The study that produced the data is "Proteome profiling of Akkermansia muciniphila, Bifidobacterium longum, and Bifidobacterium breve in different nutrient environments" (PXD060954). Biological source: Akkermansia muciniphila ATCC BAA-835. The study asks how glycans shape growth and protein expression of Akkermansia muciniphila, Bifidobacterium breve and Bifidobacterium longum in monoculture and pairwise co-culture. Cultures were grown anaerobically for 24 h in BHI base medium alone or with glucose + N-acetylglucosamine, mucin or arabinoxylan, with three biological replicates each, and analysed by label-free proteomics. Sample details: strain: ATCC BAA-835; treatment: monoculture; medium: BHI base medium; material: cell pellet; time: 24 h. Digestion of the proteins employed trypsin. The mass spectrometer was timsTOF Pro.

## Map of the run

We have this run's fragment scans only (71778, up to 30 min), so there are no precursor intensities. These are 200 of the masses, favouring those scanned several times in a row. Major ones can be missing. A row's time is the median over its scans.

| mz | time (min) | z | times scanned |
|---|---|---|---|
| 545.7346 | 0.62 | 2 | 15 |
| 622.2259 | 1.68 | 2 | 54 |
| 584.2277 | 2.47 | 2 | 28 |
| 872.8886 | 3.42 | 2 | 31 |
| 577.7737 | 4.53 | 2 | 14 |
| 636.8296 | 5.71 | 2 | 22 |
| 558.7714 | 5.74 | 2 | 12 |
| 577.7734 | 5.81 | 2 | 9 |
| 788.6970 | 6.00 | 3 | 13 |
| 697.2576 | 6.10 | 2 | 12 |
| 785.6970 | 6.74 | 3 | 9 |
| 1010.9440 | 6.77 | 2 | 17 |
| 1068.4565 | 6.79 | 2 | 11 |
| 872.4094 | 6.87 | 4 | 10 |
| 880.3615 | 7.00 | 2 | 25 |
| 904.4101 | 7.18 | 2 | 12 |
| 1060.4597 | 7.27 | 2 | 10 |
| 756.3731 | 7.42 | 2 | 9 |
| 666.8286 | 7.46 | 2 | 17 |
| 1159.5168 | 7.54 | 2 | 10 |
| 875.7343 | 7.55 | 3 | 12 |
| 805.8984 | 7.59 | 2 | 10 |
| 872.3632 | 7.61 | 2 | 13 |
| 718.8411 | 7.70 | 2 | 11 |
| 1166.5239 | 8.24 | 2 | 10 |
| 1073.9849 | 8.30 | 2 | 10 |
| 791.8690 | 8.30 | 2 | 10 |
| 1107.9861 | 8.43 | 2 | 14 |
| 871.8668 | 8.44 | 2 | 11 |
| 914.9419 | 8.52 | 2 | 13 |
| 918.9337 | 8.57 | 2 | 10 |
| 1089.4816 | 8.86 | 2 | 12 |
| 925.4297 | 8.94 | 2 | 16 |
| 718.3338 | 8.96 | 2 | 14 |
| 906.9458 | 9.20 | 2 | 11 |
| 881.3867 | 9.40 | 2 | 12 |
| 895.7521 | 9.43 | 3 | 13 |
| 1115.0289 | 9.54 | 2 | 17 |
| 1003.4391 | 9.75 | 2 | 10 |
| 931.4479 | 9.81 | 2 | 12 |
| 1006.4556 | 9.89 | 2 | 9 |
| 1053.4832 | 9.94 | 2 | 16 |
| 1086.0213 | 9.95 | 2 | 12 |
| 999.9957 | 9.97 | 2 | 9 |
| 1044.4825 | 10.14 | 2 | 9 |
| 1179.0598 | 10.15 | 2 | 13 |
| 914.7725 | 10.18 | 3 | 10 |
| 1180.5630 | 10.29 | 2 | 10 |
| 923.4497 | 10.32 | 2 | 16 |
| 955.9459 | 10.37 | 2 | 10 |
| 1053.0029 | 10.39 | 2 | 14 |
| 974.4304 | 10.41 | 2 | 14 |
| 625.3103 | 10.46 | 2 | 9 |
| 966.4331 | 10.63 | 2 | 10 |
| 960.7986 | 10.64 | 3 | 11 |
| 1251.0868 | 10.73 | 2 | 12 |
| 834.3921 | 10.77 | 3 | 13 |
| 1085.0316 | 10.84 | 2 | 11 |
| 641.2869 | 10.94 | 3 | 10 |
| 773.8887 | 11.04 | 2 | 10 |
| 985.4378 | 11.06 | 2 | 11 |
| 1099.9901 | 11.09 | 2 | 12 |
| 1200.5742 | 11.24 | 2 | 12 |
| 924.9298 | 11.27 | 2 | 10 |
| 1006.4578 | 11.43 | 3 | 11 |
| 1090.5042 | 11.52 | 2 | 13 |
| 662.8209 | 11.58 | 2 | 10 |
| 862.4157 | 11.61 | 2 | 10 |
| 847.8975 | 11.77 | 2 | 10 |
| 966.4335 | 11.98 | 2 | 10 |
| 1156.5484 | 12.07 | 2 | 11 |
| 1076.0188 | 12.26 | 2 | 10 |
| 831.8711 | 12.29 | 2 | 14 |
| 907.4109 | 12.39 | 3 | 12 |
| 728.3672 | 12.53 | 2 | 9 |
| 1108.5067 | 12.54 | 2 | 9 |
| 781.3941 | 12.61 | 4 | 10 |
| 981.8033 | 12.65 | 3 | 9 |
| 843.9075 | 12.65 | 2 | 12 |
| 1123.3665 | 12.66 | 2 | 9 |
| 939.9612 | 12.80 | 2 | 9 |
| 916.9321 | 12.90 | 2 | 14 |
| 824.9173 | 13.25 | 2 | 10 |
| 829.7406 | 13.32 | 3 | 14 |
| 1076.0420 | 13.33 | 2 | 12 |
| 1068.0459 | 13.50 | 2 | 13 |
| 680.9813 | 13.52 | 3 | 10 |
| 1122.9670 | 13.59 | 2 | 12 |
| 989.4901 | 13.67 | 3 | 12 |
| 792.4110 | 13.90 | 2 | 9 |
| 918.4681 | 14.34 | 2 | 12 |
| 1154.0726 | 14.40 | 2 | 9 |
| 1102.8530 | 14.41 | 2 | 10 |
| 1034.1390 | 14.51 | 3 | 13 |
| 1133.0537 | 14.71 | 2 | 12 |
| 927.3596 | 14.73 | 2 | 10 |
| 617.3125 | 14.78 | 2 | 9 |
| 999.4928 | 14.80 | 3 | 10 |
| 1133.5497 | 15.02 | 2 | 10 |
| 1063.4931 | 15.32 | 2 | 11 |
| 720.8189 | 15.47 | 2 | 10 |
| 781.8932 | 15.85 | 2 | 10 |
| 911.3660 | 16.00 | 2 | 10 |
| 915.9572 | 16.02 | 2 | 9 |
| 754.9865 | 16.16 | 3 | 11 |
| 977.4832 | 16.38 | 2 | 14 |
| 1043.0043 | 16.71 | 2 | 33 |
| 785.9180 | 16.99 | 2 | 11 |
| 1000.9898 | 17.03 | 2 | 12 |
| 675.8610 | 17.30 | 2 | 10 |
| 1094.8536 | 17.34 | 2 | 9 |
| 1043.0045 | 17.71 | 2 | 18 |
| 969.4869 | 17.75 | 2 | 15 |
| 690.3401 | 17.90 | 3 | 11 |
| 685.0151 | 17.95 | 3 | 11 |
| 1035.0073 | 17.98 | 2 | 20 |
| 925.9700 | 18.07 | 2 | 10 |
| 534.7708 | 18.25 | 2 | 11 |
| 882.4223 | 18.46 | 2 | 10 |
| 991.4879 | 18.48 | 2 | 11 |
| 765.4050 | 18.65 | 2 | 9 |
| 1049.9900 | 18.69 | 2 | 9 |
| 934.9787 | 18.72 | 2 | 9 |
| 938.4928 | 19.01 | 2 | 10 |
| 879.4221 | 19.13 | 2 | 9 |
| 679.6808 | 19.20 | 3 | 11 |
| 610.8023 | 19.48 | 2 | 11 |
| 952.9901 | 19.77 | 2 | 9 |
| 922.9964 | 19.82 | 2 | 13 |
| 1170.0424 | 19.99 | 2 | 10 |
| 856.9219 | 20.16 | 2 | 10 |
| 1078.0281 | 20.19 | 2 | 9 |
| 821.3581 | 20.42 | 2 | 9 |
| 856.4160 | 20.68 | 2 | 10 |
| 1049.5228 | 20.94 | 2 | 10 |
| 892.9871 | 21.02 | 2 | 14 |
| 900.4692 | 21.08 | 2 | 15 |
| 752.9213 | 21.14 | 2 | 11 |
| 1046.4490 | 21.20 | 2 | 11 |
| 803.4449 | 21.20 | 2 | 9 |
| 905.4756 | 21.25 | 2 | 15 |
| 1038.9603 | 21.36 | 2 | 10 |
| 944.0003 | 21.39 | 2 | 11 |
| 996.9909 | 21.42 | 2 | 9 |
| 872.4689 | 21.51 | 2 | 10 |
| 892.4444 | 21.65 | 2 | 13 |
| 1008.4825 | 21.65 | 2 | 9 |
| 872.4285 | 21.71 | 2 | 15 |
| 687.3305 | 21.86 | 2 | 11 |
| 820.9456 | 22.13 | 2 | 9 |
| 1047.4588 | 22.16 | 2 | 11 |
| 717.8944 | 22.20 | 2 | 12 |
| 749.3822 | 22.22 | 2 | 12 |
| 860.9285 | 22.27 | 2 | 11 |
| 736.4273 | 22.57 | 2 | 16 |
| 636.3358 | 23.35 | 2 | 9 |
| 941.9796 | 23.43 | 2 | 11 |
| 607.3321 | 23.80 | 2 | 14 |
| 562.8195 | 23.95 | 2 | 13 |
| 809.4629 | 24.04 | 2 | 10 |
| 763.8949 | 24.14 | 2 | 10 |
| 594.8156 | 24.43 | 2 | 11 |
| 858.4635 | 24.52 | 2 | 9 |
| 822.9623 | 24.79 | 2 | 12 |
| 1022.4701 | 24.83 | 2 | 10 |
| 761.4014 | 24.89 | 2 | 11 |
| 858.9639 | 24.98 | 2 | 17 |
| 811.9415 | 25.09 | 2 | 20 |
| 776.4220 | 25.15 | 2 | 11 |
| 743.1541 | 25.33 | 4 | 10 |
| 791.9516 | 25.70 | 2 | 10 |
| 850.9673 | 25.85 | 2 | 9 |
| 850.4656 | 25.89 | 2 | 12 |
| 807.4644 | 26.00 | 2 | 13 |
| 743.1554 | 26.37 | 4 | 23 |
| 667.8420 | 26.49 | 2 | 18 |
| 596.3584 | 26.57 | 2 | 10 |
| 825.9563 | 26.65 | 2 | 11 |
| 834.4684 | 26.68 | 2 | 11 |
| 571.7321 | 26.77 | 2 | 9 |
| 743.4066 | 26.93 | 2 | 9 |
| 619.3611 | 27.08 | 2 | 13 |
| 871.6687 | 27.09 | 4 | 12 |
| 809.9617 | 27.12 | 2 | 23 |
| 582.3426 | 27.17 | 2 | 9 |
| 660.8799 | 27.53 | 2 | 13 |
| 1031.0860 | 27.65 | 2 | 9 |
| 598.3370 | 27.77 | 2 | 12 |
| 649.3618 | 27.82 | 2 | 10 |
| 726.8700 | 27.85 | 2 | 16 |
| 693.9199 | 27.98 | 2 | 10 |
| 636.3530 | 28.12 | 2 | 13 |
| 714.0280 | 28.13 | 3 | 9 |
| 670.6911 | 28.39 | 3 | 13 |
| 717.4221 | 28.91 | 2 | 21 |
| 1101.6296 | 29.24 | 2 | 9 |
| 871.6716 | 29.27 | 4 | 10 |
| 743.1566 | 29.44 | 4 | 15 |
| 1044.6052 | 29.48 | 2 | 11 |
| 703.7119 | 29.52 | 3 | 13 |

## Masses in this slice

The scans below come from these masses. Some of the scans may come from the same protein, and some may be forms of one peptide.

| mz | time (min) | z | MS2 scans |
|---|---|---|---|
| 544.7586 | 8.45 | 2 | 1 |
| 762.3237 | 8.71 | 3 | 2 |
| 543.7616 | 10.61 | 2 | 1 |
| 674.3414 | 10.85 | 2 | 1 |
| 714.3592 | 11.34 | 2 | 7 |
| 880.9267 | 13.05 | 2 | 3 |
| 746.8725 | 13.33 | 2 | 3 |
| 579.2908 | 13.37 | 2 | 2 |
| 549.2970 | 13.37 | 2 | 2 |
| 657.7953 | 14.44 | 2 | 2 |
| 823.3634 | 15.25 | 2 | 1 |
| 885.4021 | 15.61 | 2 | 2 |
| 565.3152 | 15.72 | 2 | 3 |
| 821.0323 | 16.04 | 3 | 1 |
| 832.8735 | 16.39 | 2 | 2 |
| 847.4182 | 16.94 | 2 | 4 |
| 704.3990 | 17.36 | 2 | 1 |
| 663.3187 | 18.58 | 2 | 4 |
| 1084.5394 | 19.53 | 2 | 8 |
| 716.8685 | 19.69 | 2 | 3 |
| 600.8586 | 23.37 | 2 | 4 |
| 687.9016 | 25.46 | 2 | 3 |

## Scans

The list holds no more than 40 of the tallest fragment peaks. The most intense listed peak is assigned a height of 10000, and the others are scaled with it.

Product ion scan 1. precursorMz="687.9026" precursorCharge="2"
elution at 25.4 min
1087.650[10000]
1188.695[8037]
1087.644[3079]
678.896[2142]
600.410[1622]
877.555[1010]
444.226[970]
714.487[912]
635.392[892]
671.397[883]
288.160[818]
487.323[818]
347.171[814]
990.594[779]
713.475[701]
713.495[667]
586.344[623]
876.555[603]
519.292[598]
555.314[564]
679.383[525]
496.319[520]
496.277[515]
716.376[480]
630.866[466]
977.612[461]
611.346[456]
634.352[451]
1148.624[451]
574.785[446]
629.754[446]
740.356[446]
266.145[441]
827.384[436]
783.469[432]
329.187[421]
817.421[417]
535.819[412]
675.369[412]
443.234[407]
Peptide call: SVTPNYLLNLLK (almost certain)
Ions assigned:
288.160,b3
487.323,y4
535.819,y9-17^2
586.344,y10-17^2
600.410,y5
635.392,y11-18^2
678.896,precursor-18^2
679.383,precursor-17^2
713.495,y6
876.555,y7
990.594,y8
1087.650,y9
1188.695,y10

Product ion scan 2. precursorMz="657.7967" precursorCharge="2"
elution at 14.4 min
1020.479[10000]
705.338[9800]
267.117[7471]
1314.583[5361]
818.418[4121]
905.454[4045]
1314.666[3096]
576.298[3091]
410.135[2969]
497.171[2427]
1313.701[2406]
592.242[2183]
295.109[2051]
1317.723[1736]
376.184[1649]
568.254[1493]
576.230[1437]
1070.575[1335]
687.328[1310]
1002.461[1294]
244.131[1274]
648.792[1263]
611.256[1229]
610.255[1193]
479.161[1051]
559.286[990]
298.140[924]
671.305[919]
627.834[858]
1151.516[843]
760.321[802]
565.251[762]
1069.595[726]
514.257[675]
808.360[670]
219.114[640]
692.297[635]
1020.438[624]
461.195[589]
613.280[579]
Peptide call: YMDSIESLDNK (almost certain)
Ions assigned:
244.131,y2-17
267.117,a2
295.109,b2
376.184,y3
410.135,b3
479.161,b4-18
497.171,b4
576.298,y5
592.242,b5-18
610.255,b5
648.792,precursor-18^2
687.328,y6-18
705.338,y6
818.418,y7
905.454,y8
1002.461,y9-18
1020.479,y9
1151.516,y10
1314.583,precursor

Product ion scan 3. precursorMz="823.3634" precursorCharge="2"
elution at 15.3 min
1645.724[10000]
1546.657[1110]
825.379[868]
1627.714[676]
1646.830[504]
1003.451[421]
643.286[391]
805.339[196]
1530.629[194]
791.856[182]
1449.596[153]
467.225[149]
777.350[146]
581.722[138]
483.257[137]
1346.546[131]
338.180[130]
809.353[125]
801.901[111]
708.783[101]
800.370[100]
Peptide call: VPTANC(+57.02)PEFYEYR (almost certain)
Ions assigned:
338.180,y2
467.225,y3
483.257,b5
643.286,b6
777.350,y5
1003.451,y7
1449.596,y11
1546.657,y12
1645.724,precursor

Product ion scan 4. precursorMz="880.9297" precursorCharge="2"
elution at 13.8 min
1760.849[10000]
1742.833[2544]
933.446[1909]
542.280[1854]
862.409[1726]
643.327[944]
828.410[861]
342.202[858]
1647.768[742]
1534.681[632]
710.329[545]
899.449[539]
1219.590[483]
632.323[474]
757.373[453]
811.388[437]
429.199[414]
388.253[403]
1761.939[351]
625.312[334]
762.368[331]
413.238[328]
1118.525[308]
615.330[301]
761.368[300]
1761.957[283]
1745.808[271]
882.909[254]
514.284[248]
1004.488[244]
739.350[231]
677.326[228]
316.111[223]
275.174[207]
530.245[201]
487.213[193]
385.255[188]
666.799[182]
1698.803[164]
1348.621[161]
Peptide call: LLDAETNAATEDELQK (almost certain)
Ions assigned:
275.174,y2
316.111,int. DAE
342.202,b3
388.253,y3
413.238,b4
429.199,int. LDAE
514.284,a5
542.280,b5
615.330,a6
625.312,b6-18
632.323,y5
643.327,b6
710.329,y13^2
739.350,b7-18
757.373,b7
761.368,y6
811.388,b8-17
828.410,b8
862.409,y7
899.449,b9
933.446,y8
1004.488,y9
1118.525,y10
1219.590,y11
1348.621,y12
1534.681,y14
1647.768,y15
1760.849,precursor

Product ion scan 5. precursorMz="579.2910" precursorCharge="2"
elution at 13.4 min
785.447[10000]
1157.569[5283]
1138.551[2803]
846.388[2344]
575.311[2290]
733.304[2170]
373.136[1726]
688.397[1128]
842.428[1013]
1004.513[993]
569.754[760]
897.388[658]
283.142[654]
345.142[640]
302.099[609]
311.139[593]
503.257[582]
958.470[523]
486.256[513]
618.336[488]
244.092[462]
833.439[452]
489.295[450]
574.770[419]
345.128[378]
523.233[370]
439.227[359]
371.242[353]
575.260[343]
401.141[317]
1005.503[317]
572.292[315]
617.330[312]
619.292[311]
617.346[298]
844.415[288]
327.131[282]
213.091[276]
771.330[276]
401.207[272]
Peptide call: ADGEPLSAEIR (almost certain)
Ions assigned:
244.092,b3
302.099,int. DGE
345.142,a4
373.136,b4
486.256,y9^2
575.311,y5
688.397,y6
785.447,y7
1157.569,precursor

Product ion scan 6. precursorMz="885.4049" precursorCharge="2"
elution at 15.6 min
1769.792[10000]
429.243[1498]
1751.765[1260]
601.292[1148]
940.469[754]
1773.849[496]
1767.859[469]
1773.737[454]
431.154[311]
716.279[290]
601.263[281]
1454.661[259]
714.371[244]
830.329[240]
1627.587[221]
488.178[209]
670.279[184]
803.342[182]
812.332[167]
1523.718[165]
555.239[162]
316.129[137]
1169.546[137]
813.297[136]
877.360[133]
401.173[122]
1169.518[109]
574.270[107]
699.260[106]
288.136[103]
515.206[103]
Peptide call: WEDGLDNPEIGDPNAK (almost certain)
Ions assigned:
288.136,a2
316.129,b2
429.243,y4
431.154,b3
488.178,b4
601.263,b5
601.292,y6
714.371,y7
716.279,b6
812.332,b7-18
813.297,b7-17
830.329,b7
940.469,y9
1169.518,b10
1169.546,y11
1454.661,y14
1769.792,precursor

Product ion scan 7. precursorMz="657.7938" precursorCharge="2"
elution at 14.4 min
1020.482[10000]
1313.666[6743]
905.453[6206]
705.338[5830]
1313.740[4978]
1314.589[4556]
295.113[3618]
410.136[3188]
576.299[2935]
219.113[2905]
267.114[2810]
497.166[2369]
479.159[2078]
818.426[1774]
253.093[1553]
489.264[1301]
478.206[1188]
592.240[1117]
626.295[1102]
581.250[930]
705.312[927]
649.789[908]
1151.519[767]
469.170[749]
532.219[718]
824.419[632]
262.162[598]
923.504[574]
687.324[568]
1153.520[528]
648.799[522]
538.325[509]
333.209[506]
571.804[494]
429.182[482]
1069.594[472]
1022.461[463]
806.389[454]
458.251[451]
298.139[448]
Same precursor as scan 2 and at about the same time. Shared peaks include scan 2's b3, b4, y5, y6, y7, y8, y9 and y10.
Peptide call: YMDSIESLDNK (almost certain)
Ions assigned:
267.114,a2
295.113,b2
410.136,b3
469.170,a4
479.159,b4-18
489.264,y4
497.166,b4
576.299,y5
592.240,b5-18
687.324,y6-18
705.338,y6
818.426,y7
905.453,y8
1020.482,y9
1151.519,y10
1314.589,precursor

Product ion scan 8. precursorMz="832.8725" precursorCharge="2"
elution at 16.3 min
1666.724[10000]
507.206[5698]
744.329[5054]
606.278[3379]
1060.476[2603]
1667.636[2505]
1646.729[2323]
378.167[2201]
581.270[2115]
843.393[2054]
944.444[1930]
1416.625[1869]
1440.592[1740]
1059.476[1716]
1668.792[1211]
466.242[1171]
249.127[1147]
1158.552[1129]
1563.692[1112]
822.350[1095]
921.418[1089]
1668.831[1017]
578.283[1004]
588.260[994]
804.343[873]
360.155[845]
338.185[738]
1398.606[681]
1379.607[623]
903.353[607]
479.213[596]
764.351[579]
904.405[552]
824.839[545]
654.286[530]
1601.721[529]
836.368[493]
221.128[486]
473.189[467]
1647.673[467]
Peptide call: TFEEVDTVYDQYR (almost certain)
Ions assigned:
221.128,a2
249.127,b2
338.185,y2
360.155,b3-18
378.167,b3
466.242,y3
473.189,int. EEVD
479.213,a4
507.206,b4
578.283,a5
581.270,y4
588.260,b5-18
606.278,b5
744.329,y5
804.343,b7-18
822.350,b7
843.393,y6
921.418,b8
944.444,y7
1059.476,y8
1158.552,y9
1398.606,y11-18
1416.625,y11
1563.692,y12

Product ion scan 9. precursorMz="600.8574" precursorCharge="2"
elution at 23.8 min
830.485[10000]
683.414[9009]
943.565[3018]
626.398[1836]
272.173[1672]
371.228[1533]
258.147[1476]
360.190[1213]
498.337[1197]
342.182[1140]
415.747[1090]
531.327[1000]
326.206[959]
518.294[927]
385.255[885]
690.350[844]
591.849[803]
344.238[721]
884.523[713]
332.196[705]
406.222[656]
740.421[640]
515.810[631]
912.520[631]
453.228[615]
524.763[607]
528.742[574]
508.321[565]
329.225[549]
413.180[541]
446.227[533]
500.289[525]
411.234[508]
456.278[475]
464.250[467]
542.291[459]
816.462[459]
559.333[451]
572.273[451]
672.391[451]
Peptide call: GSLLFGQLIPR (almost certain)
Ions assigned:
258.147,b3
272.173,y2
371.228,b4
385.255,y3
415.747,y7^2
498.337,y4
500.289,b5-18
518.294,b5
591.849,precursor-18^2
626.398,y5
683.414,y6
816.462,b8
830.485,y7
912.520,b9-17
943.565,y8

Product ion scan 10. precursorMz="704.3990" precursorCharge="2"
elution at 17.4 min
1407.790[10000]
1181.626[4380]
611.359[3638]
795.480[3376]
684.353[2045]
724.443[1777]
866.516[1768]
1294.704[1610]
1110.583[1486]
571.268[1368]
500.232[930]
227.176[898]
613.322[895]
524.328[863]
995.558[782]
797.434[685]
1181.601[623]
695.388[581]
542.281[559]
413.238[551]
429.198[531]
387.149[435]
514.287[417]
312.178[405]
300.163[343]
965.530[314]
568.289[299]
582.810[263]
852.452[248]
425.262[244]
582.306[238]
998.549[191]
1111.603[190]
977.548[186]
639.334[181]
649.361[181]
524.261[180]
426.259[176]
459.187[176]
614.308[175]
Peptide call: LIADEAALSVIHR (almost certain)
Ions assigned:
227.176,b2
312.178,y2
387.149,int. ADEA
413.238,b4
425.262,y3
429.198,int. IADE
514.287,a5
524.328,y4
542.281,b5
582.306,y11-18^2
582.810,y11-18^2 isotope
611.359,y5
613.322,b6
684.353,b7
695.388,precursor-18^2
724.443,y6
795.480,y7
797.434,b8
866.516,y8
965.530,b10-18
977.548,y9-18
995.558,y9
1110.583,y10
1181.626,y11
1294.704,y12
1407.790,precursor

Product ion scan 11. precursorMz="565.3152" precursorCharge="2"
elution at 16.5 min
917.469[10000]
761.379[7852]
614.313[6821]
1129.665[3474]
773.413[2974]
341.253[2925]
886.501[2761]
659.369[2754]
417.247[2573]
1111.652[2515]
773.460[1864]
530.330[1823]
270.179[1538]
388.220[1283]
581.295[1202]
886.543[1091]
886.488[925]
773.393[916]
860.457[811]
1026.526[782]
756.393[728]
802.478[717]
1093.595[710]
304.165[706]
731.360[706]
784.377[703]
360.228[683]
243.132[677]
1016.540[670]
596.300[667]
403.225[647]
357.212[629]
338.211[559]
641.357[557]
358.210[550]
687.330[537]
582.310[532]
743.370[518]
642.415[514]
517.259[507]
Peptide call: LVGVFPEGPSK (almost certain)
Ions assigned:
270.179,b3
304.165,int. GVF
388.220,y4
517.259,y5
596.300,y6-18
614.313,y6
743.370,y7-18
761.379,y7
860.457,y8
917.469,y9
1016.540,y10
Probable co-eluting peptide: ELLNEIGGVGK/2 at m/z 564.81, with b2 243.132, y5 417.247, y6 530.330, y7 659.369, y8 773.413, y9 886.501

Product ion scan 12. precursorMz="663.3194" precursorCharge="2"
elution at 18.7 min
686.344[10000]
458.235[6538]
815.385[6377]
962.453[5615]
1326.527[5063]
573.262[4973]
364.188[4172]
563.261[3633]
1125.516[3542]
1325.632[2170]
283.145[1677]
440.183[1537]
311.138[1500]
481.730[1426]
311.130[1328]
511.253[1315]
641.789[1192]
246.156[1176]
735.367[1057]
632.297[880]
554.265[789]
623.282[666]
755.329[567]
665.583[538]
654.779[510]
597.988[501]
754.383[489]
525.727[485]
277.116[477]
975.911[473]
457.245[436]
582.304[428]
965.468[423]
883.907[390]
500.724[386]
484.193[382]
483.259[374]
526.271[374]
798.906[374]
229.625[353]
Peptide call: TVYFELDPDAR (almost certain)
Ions assigned:
246.156,y2
277.116,int. FE
283.145,int. YF-28
311.138,int. YF
364.188,b3
440.183,int. YFE
458.235,y4
481.730,y8^2
483.259,a4
511.253,b4
563.261,y9^2
573.262,y5
686.344,y6
735.367,b6-18
815.385,y7
962.453,y8
1125.516,y9
1325.632,precursor

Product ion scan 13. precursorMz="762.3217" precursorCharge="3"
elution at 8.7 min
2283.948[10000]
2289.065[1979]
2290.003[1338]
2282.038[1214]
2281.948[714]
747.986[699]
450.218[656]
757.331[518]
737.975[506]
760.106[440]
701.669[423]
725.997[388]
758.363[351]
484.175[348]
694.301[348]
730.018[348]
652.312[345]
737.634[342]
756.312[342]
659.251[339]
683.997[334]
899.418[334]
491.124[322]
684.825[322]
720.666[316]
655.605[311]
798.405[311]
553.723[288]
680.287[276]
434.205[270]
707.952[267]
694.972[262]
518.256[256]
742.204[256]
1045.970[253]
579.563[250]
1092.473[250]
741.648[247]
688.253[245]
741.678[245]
Peptide call: no reliable match

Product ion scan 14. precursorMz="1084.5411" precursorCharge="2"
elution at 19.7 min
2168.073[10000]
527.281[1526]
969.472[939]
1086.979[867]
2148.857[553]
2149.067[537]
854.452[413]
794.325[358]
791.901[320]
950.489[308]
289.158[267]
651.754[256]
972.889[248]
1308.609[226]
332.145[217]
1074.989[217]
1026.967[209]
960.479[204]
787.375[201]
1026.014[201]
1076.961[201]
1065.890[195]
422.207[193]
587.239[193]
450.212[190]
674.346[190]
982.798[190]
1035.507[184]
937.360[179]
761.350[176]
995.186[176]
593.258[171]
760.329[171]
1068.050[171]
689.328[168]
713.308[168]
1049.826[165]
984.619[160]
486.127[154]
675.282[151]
Peptide call: unidentified

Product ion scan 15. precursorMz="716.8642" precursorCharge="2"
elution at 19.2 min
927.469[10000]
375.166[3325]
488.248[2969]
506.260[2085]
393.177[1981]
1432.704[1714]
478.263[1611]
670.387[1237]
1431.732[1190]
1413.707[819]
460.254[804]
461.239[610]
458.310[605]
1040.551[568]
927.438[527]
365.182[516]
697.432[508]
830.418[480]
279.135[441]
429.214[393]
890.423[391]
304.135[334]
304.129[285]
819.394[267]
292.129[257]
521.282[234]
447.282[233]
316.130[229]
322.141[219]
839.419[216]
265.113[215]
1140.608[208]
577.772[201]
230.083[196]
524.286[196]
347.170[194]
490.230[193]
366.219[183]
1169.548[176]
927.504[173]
Peptide call: AGYTIPC(+57.02)PDGILR (almost certain)
Ions assigned:
292.129,b3
304.129,int. GYT-18
322.141,int. GYT
365.182,a4
375.166,b4-18
393.177,b4
458.310,y4
478.263,a5
488.248,b5-18
506.260,b5
670.387,y6
830.418,y7
927.469,y8
1040.551,y9

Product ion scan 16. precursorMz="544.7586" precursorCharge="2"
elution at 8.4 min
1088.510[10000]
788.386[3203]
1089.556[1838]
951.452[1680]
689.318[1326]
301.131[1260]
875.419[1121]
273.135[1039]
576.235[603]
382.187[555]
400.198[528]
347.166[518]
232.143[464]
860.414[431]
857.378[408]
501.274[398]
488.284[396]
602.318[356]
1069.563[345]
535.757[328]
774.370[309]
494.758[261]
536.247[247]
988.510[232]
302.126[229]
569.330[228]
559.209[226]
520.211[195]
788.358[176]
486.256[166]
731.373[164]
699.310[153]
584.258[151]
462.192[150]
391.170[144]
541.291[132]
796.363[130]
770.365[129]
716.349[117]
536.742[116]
Peptide call: HYVLNDDGR (almost certain)
Ions assigned:
232.143,y2
273.135,a2
301.131,b2
347.166,y3
382.187,b3-18
400.198,b3
462.192,y4
535.757,precursor-18^2
536.247,precursor-17^2
559.209,y5-17
576.235,y5
689.318,y6
788.386,y7
857.378,b7
951.452,y8
1088.510,precursor
Probable co-eluting peptide: IVTGDTPGTAR/2 at m/z 544.29, with b5 486.256, y5 501.274, y8 774.370, y9 875.419

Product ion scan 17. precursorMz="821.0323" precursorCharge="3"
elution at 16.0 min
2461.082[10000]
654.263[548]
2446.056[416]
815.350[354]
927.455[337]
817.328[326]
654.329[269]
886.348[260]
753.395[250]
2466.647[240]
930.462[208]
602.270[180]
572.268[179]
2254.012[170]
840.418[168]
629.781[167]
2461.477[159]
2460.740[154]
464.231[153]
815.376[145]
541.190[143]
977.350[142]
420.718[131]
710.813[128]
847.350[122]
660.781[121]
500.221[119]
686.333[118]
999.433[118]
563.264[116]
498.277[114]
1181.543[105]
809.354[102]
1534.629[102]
Peptide call: AHDGC(+57.02)LYC(+57.02)LLDTDSSVNQHQK (almost certain)
Ions assigned:
420.718,y7^2
464.231,y8^2
541.190,b5
563.264,y10-18^2
572.268,y10^2
602.270,b10^2
629.781,y11^2
654.263,b6
654.329,y5
686.333,y12^2
753.395,y6
815.350,precursor-17^3
817.328,b7
840.418,y7
927.455,y8
977.350,b8
1534.629,b13
2461.082,precursor

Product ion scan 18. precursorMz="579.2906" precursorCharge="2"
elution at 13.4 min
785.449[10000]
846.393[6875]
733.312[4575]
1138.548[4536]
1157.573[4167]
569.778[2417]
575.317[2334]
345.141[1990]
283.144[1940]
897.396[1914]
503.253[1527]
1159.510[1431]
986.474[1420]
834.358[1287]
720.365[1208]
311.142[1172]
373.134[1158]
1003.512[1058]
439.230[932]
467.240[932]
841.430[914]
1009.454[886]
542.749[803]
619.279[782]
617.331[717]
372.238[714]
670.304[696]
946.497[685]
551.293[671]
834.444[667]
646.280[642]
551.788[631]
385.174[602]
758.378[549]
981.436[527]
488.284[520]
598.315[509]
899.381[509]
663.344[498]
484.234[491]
Same precursor as scan 5 and at about the same time. Shared peaks include that scan's b4, y5 and y7.
Peptide call: ADGEPLSAEIR (highly likely)
Ions assigned:
345.141,a4
373.134,b4
488.284,y4
575.317,y5
670.304,b7
785.449,y7
1157.573,precursor

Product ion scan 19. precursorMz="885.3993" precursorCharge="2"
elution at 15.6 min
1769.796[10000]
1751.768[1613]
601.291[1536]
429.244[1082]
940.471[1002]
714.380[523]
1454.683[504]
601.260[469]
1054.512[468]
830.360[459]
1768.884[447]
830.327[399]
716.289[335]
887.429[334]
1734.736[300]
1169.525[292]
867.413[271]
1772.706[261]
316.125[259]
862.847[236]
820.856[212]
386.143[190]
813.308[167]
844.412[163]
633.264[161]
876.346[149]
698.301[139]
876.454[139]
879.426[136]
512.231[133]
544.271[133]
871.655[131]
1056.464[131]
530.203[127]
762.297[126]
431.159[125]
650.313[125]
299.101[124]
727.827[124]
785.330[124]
Same precursor as scan 6 and at about the same time. The peaks in common include scan 6's b6, b7, b10, y4, y6, y7, y9 and y14.
Peptide call: WEDGLDNPEIGDPNAK (almost certain)
Ions assigned:
316.125,b2
429.244,y4
431.159,b3
512.231,int. PEIGD
544.271,y5
601.260,b5
601.291,y6
714.380,y7
716.289,b6
727.827,y14^2
813.308,b7-17
830.327,b7
940.471,y9
1054.512,y10
1169.525,b10
1454.683,y14
1769.796,precursor

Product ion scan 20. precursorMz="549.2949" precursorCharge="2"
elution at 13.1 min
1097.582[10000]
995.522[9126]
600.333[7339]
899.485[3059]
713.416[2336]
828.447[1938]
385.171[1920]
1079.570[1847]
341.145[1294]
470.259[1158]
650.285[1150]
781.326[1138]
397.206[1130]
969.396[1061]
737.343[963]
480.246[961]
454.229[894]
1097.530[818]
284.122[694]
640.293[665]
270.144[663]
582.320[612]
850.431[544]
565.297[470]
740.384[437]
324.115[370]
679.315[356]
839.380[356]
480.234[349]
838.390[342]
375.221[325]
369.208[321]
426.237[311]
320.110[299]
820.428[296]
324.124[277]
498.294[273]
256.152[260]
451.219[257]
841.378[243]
Peptide call: TPADIPQDLK (almost certain)
Ions assigned:
270.144,b3
284.122,int. PAD
341.145,int. PQD
375.221,y3
385.171,b4
397.206,int. PADI
454.229,int. DIPQ
480.246,b5-18
582.320,y5-18
600.333,y5
713.416,y6
828.447,y7
838.390,b8
899.485,y8
1097.582,precursor

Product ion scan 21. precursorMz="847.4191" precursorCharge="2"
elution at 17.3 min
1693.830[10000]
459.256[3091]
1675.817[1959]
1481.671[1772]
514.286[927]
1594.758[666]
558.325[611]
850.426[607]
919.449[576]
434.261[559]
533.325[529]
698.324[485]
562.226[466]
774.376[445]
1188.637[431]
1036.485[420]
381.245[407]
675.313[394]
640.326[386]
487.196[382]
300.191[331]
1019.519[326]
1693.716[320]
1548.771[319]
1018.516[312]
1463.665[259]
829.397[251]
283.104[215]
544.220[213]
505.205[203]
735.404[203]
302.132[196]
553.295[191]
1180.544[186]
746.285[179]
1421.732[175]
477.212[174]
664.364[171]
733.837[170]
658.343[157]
Peptide call: VLSVDGSGEDAMVSLSK (almost certain)
Ions assigned:
300.191,b3
302.132,int. SVD
381.245,b4-18
434.261,y4
514.286,b5
533.325,y5
553.295,b6-18
640.326,b7-18
658.343,b7
664.364,y6
735.404,y7
850.426,y8
1036.485,y10
1180.544,y12
1463.665,y15-18
1481.671,y15
1594.758,y16
1693.830,precursor
Probable co-eluting peptide: SGC(+57.02)SIGIVDM(+15.99)VVPSQK/2 at m/z 846.92, with y4 459.256, b5 505.205, y5 558.325, b6 562.226, b7 675.313, b8 774.376, y8 919.449, y9 1018.516, y14 1548.771

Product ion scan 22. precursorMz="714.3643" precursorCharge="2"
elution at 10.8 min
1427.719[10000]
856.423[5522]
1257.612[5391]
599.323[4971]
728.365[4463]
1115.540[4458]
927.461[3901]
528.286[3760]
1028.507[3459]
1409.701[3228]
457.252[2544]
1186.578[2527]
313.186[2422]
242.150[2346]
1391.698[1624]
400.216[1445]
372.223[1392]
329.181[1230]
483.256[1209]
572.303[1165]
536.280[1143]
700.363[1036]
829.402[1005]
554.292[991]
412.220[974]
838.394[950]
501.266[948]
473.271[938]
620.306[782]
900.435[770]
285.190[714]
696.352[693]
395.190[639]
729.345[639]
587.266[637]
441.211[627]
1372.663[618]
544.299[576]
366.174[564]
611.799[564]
Peptide call: not identified

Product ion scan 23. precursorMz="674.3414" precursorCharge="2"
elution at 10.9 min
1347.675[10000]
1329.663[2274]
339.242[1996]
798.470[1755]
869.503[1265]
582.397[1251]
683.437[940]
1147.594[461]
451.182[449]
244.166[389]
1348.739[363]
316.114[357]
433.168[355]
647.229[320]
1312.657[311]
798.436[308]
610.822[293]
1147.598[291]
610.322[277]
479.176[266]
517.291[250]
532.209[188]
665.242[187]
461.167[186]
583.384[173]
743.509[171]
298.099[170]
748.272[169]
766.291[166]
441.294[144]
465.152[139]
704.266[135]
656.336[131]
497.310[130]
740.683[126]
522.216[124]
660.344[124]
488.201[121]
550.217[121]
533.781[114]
Peptide call: EADYADTPLKPK (almost certain)
Ions assigned:
244.166,y2
298.099,b3-18
316.114,b3
339.242,int. PLK
451.182,a4
461.167,b4-18
479.176,b4
522.216,a5
532.209,b5-18
550.217,b5
582.397,y5
647.229,b6-18
665.242,b6
683.437,y6
748.272,b7-18
766.291,b7
798.470,y7
869.503,y8
1147.598,y10
1347.675,precursor

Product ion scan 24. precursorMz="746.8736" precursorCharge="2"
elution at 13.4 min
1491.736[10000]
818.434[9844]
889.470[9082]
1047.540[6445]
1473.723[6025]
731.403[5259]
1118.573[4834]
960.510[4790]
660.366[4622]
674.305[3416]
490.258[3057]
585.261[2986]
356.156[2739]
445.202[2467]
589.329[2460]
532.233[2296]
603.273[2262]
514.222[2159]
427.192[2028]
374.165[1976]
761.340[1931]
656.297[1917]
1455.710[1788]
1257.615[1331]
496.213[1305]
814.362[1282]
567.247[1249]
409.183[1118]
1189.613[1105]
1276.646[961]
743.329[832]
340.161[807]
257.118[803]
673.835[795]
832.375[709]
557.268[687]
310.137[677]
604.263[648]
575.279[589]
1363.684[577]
Peptide call: unknown
Part of the spectrum fits: GASSAASAASAAVDTVR/2 at m/z 746.37, with b5 374.165, b6 445.202, y4 490.258, b7 532.233, y5 589.329, b8 603.273, y6 660.366, b9 674.305, y7 731.403, b10 761.340, y8 818.434, b11 832.375, y9 889.470, y10 960.510, y11 1047.540, y12 1118.573, y13 1189.613, y14 1276.646, y15 1363.684

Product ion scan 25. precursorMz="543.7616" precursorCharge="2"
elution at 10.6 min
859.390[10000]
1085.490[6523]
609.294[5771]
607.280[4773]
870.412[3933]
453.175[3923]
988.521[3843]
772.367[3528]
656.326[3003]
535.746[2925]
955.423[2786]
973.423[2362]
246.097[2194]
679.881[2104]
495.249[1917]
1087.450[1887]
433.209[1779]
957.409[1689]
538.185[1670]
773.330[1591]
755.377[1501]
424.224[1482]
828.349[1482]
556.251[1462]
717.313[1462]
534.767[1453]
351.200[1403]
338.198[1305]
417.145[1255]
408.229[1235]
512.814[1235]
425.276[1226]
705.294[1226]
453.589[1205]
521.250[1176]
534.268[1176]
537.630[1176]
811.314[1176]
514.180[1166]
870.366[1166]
Peptide call: LNSYNSGFGK (almost certain)
Ions assigned:
351.200,y3
408.229,y4
495.249,y5
534.767,precursor-18^2
609.294,y6
772.367,y7
859.390,y8
955.423,y9-18
973.423,y9

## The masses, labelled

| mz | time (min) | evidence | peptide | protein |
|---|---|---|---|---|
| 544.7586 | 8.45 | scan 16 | HYVLNDDGR | HNH Cas9-type domain-containing protein (B2UP49) |
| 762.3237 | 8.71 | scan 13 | not assigned | - |
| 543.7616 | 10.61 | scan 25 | LNSYNSGFGK | Extracellular solute-binding protein family 5 (B2UN56) |
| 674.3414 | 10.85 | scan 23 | EADYADTPLKPK | HNH Cas9-type domain-containing protein (B2UP49) |
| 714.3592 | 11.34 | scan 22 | not assigned | - |
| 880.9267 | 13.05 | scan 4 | LLDAETNAATEDELQK | Extracellular solute-binding protein family 5 (B2UN56) |
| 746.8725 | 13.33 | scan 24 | not assigned | - |
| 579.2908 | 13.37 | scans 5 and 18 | ADGEPLSAEIR | HNH Cas9-type domain-containing protein (B2UP49) |
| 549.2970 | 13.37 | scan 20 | TPADIPQDLK | Extracellular solute-binding protein family 5 (B2UN56) |
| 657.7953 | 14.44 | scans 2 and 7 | YMDSIESLDNK | Extracellular solute-binding protein family 5 (B2UN56) |
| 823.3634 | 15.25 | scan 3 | VPTANC(+57.02)PEFYEYR | HNH Cas9-type domain-containing protein (B2UP49) |
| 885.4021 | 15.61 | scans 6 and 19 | WEDGLDNPEIGDPNAK | Extracellular solute-binding protein family 5 (B2UN56) |
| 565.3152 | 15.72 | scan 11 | LVGVFPEGPSK | HNH Cas9-type domain-containing protein (B2UP49) |
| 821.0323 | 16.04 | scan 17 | AHDGC(+57.02)LYC(+57.02)LLDTDSSVNQHQK | HNH Cas9-type domain-containing protein (B2UP49) |
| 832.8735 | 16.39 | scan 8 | TFEEVDTVYDQYR | Extracellular solute-binding protein family 5 (B2UN56) |
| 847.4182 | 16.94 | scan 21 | VLSVDGSGEDAMVSLSK | HNH Cas9-type domain-containing protein (B2UP49) |
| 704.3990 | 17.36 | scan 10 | LIADEAALSVIHR | Extracellular solute-binding protein family 5 (B2UN56) |
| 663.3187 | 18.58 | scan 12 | TVYFELDPDAR | Extracellular solute-binding protein family 5 (B2UN56) |
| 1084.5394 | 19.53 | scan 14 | not assigned | - |
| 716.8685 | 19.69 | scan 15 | AGYTIPC(+57.02)PDGILR | Extracellular solute-binding protein family 5 (B2UN56) |
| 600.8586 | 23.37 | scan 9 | GSLLFGQLIPR | HNH Cas9-type domain-containing protein (B2UP49) |
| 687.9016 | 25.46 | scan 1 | SVTPNYLLNLLK | HNH Cas9-type domain-containing protein (B2UP49) |

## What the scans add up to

- Scans 1, 3, 5, 9, 11, 16, 17, 18, 21 and 23: 9 peptides of HNH Cas9-type domain-containing protein (Amuc_2010, B2UP49). These scans cover residues 255-265, 305-317, 327-337, 420-431, 452-463, 505-525, 880-888, 931-947 and 963-973 of its 1101 residues.
- Scans 2, 4, 6, 7, 8, 10, 12, 15, 19, 20 and 25: 9 peptides of Extracellular solute-binding protein family 5 (Amuc_1853, B2UN56). These scans cover residues 85-97, 109-134, 200-210, 444-453, 476-488, 595-610 and 685-708 of its 734 residues.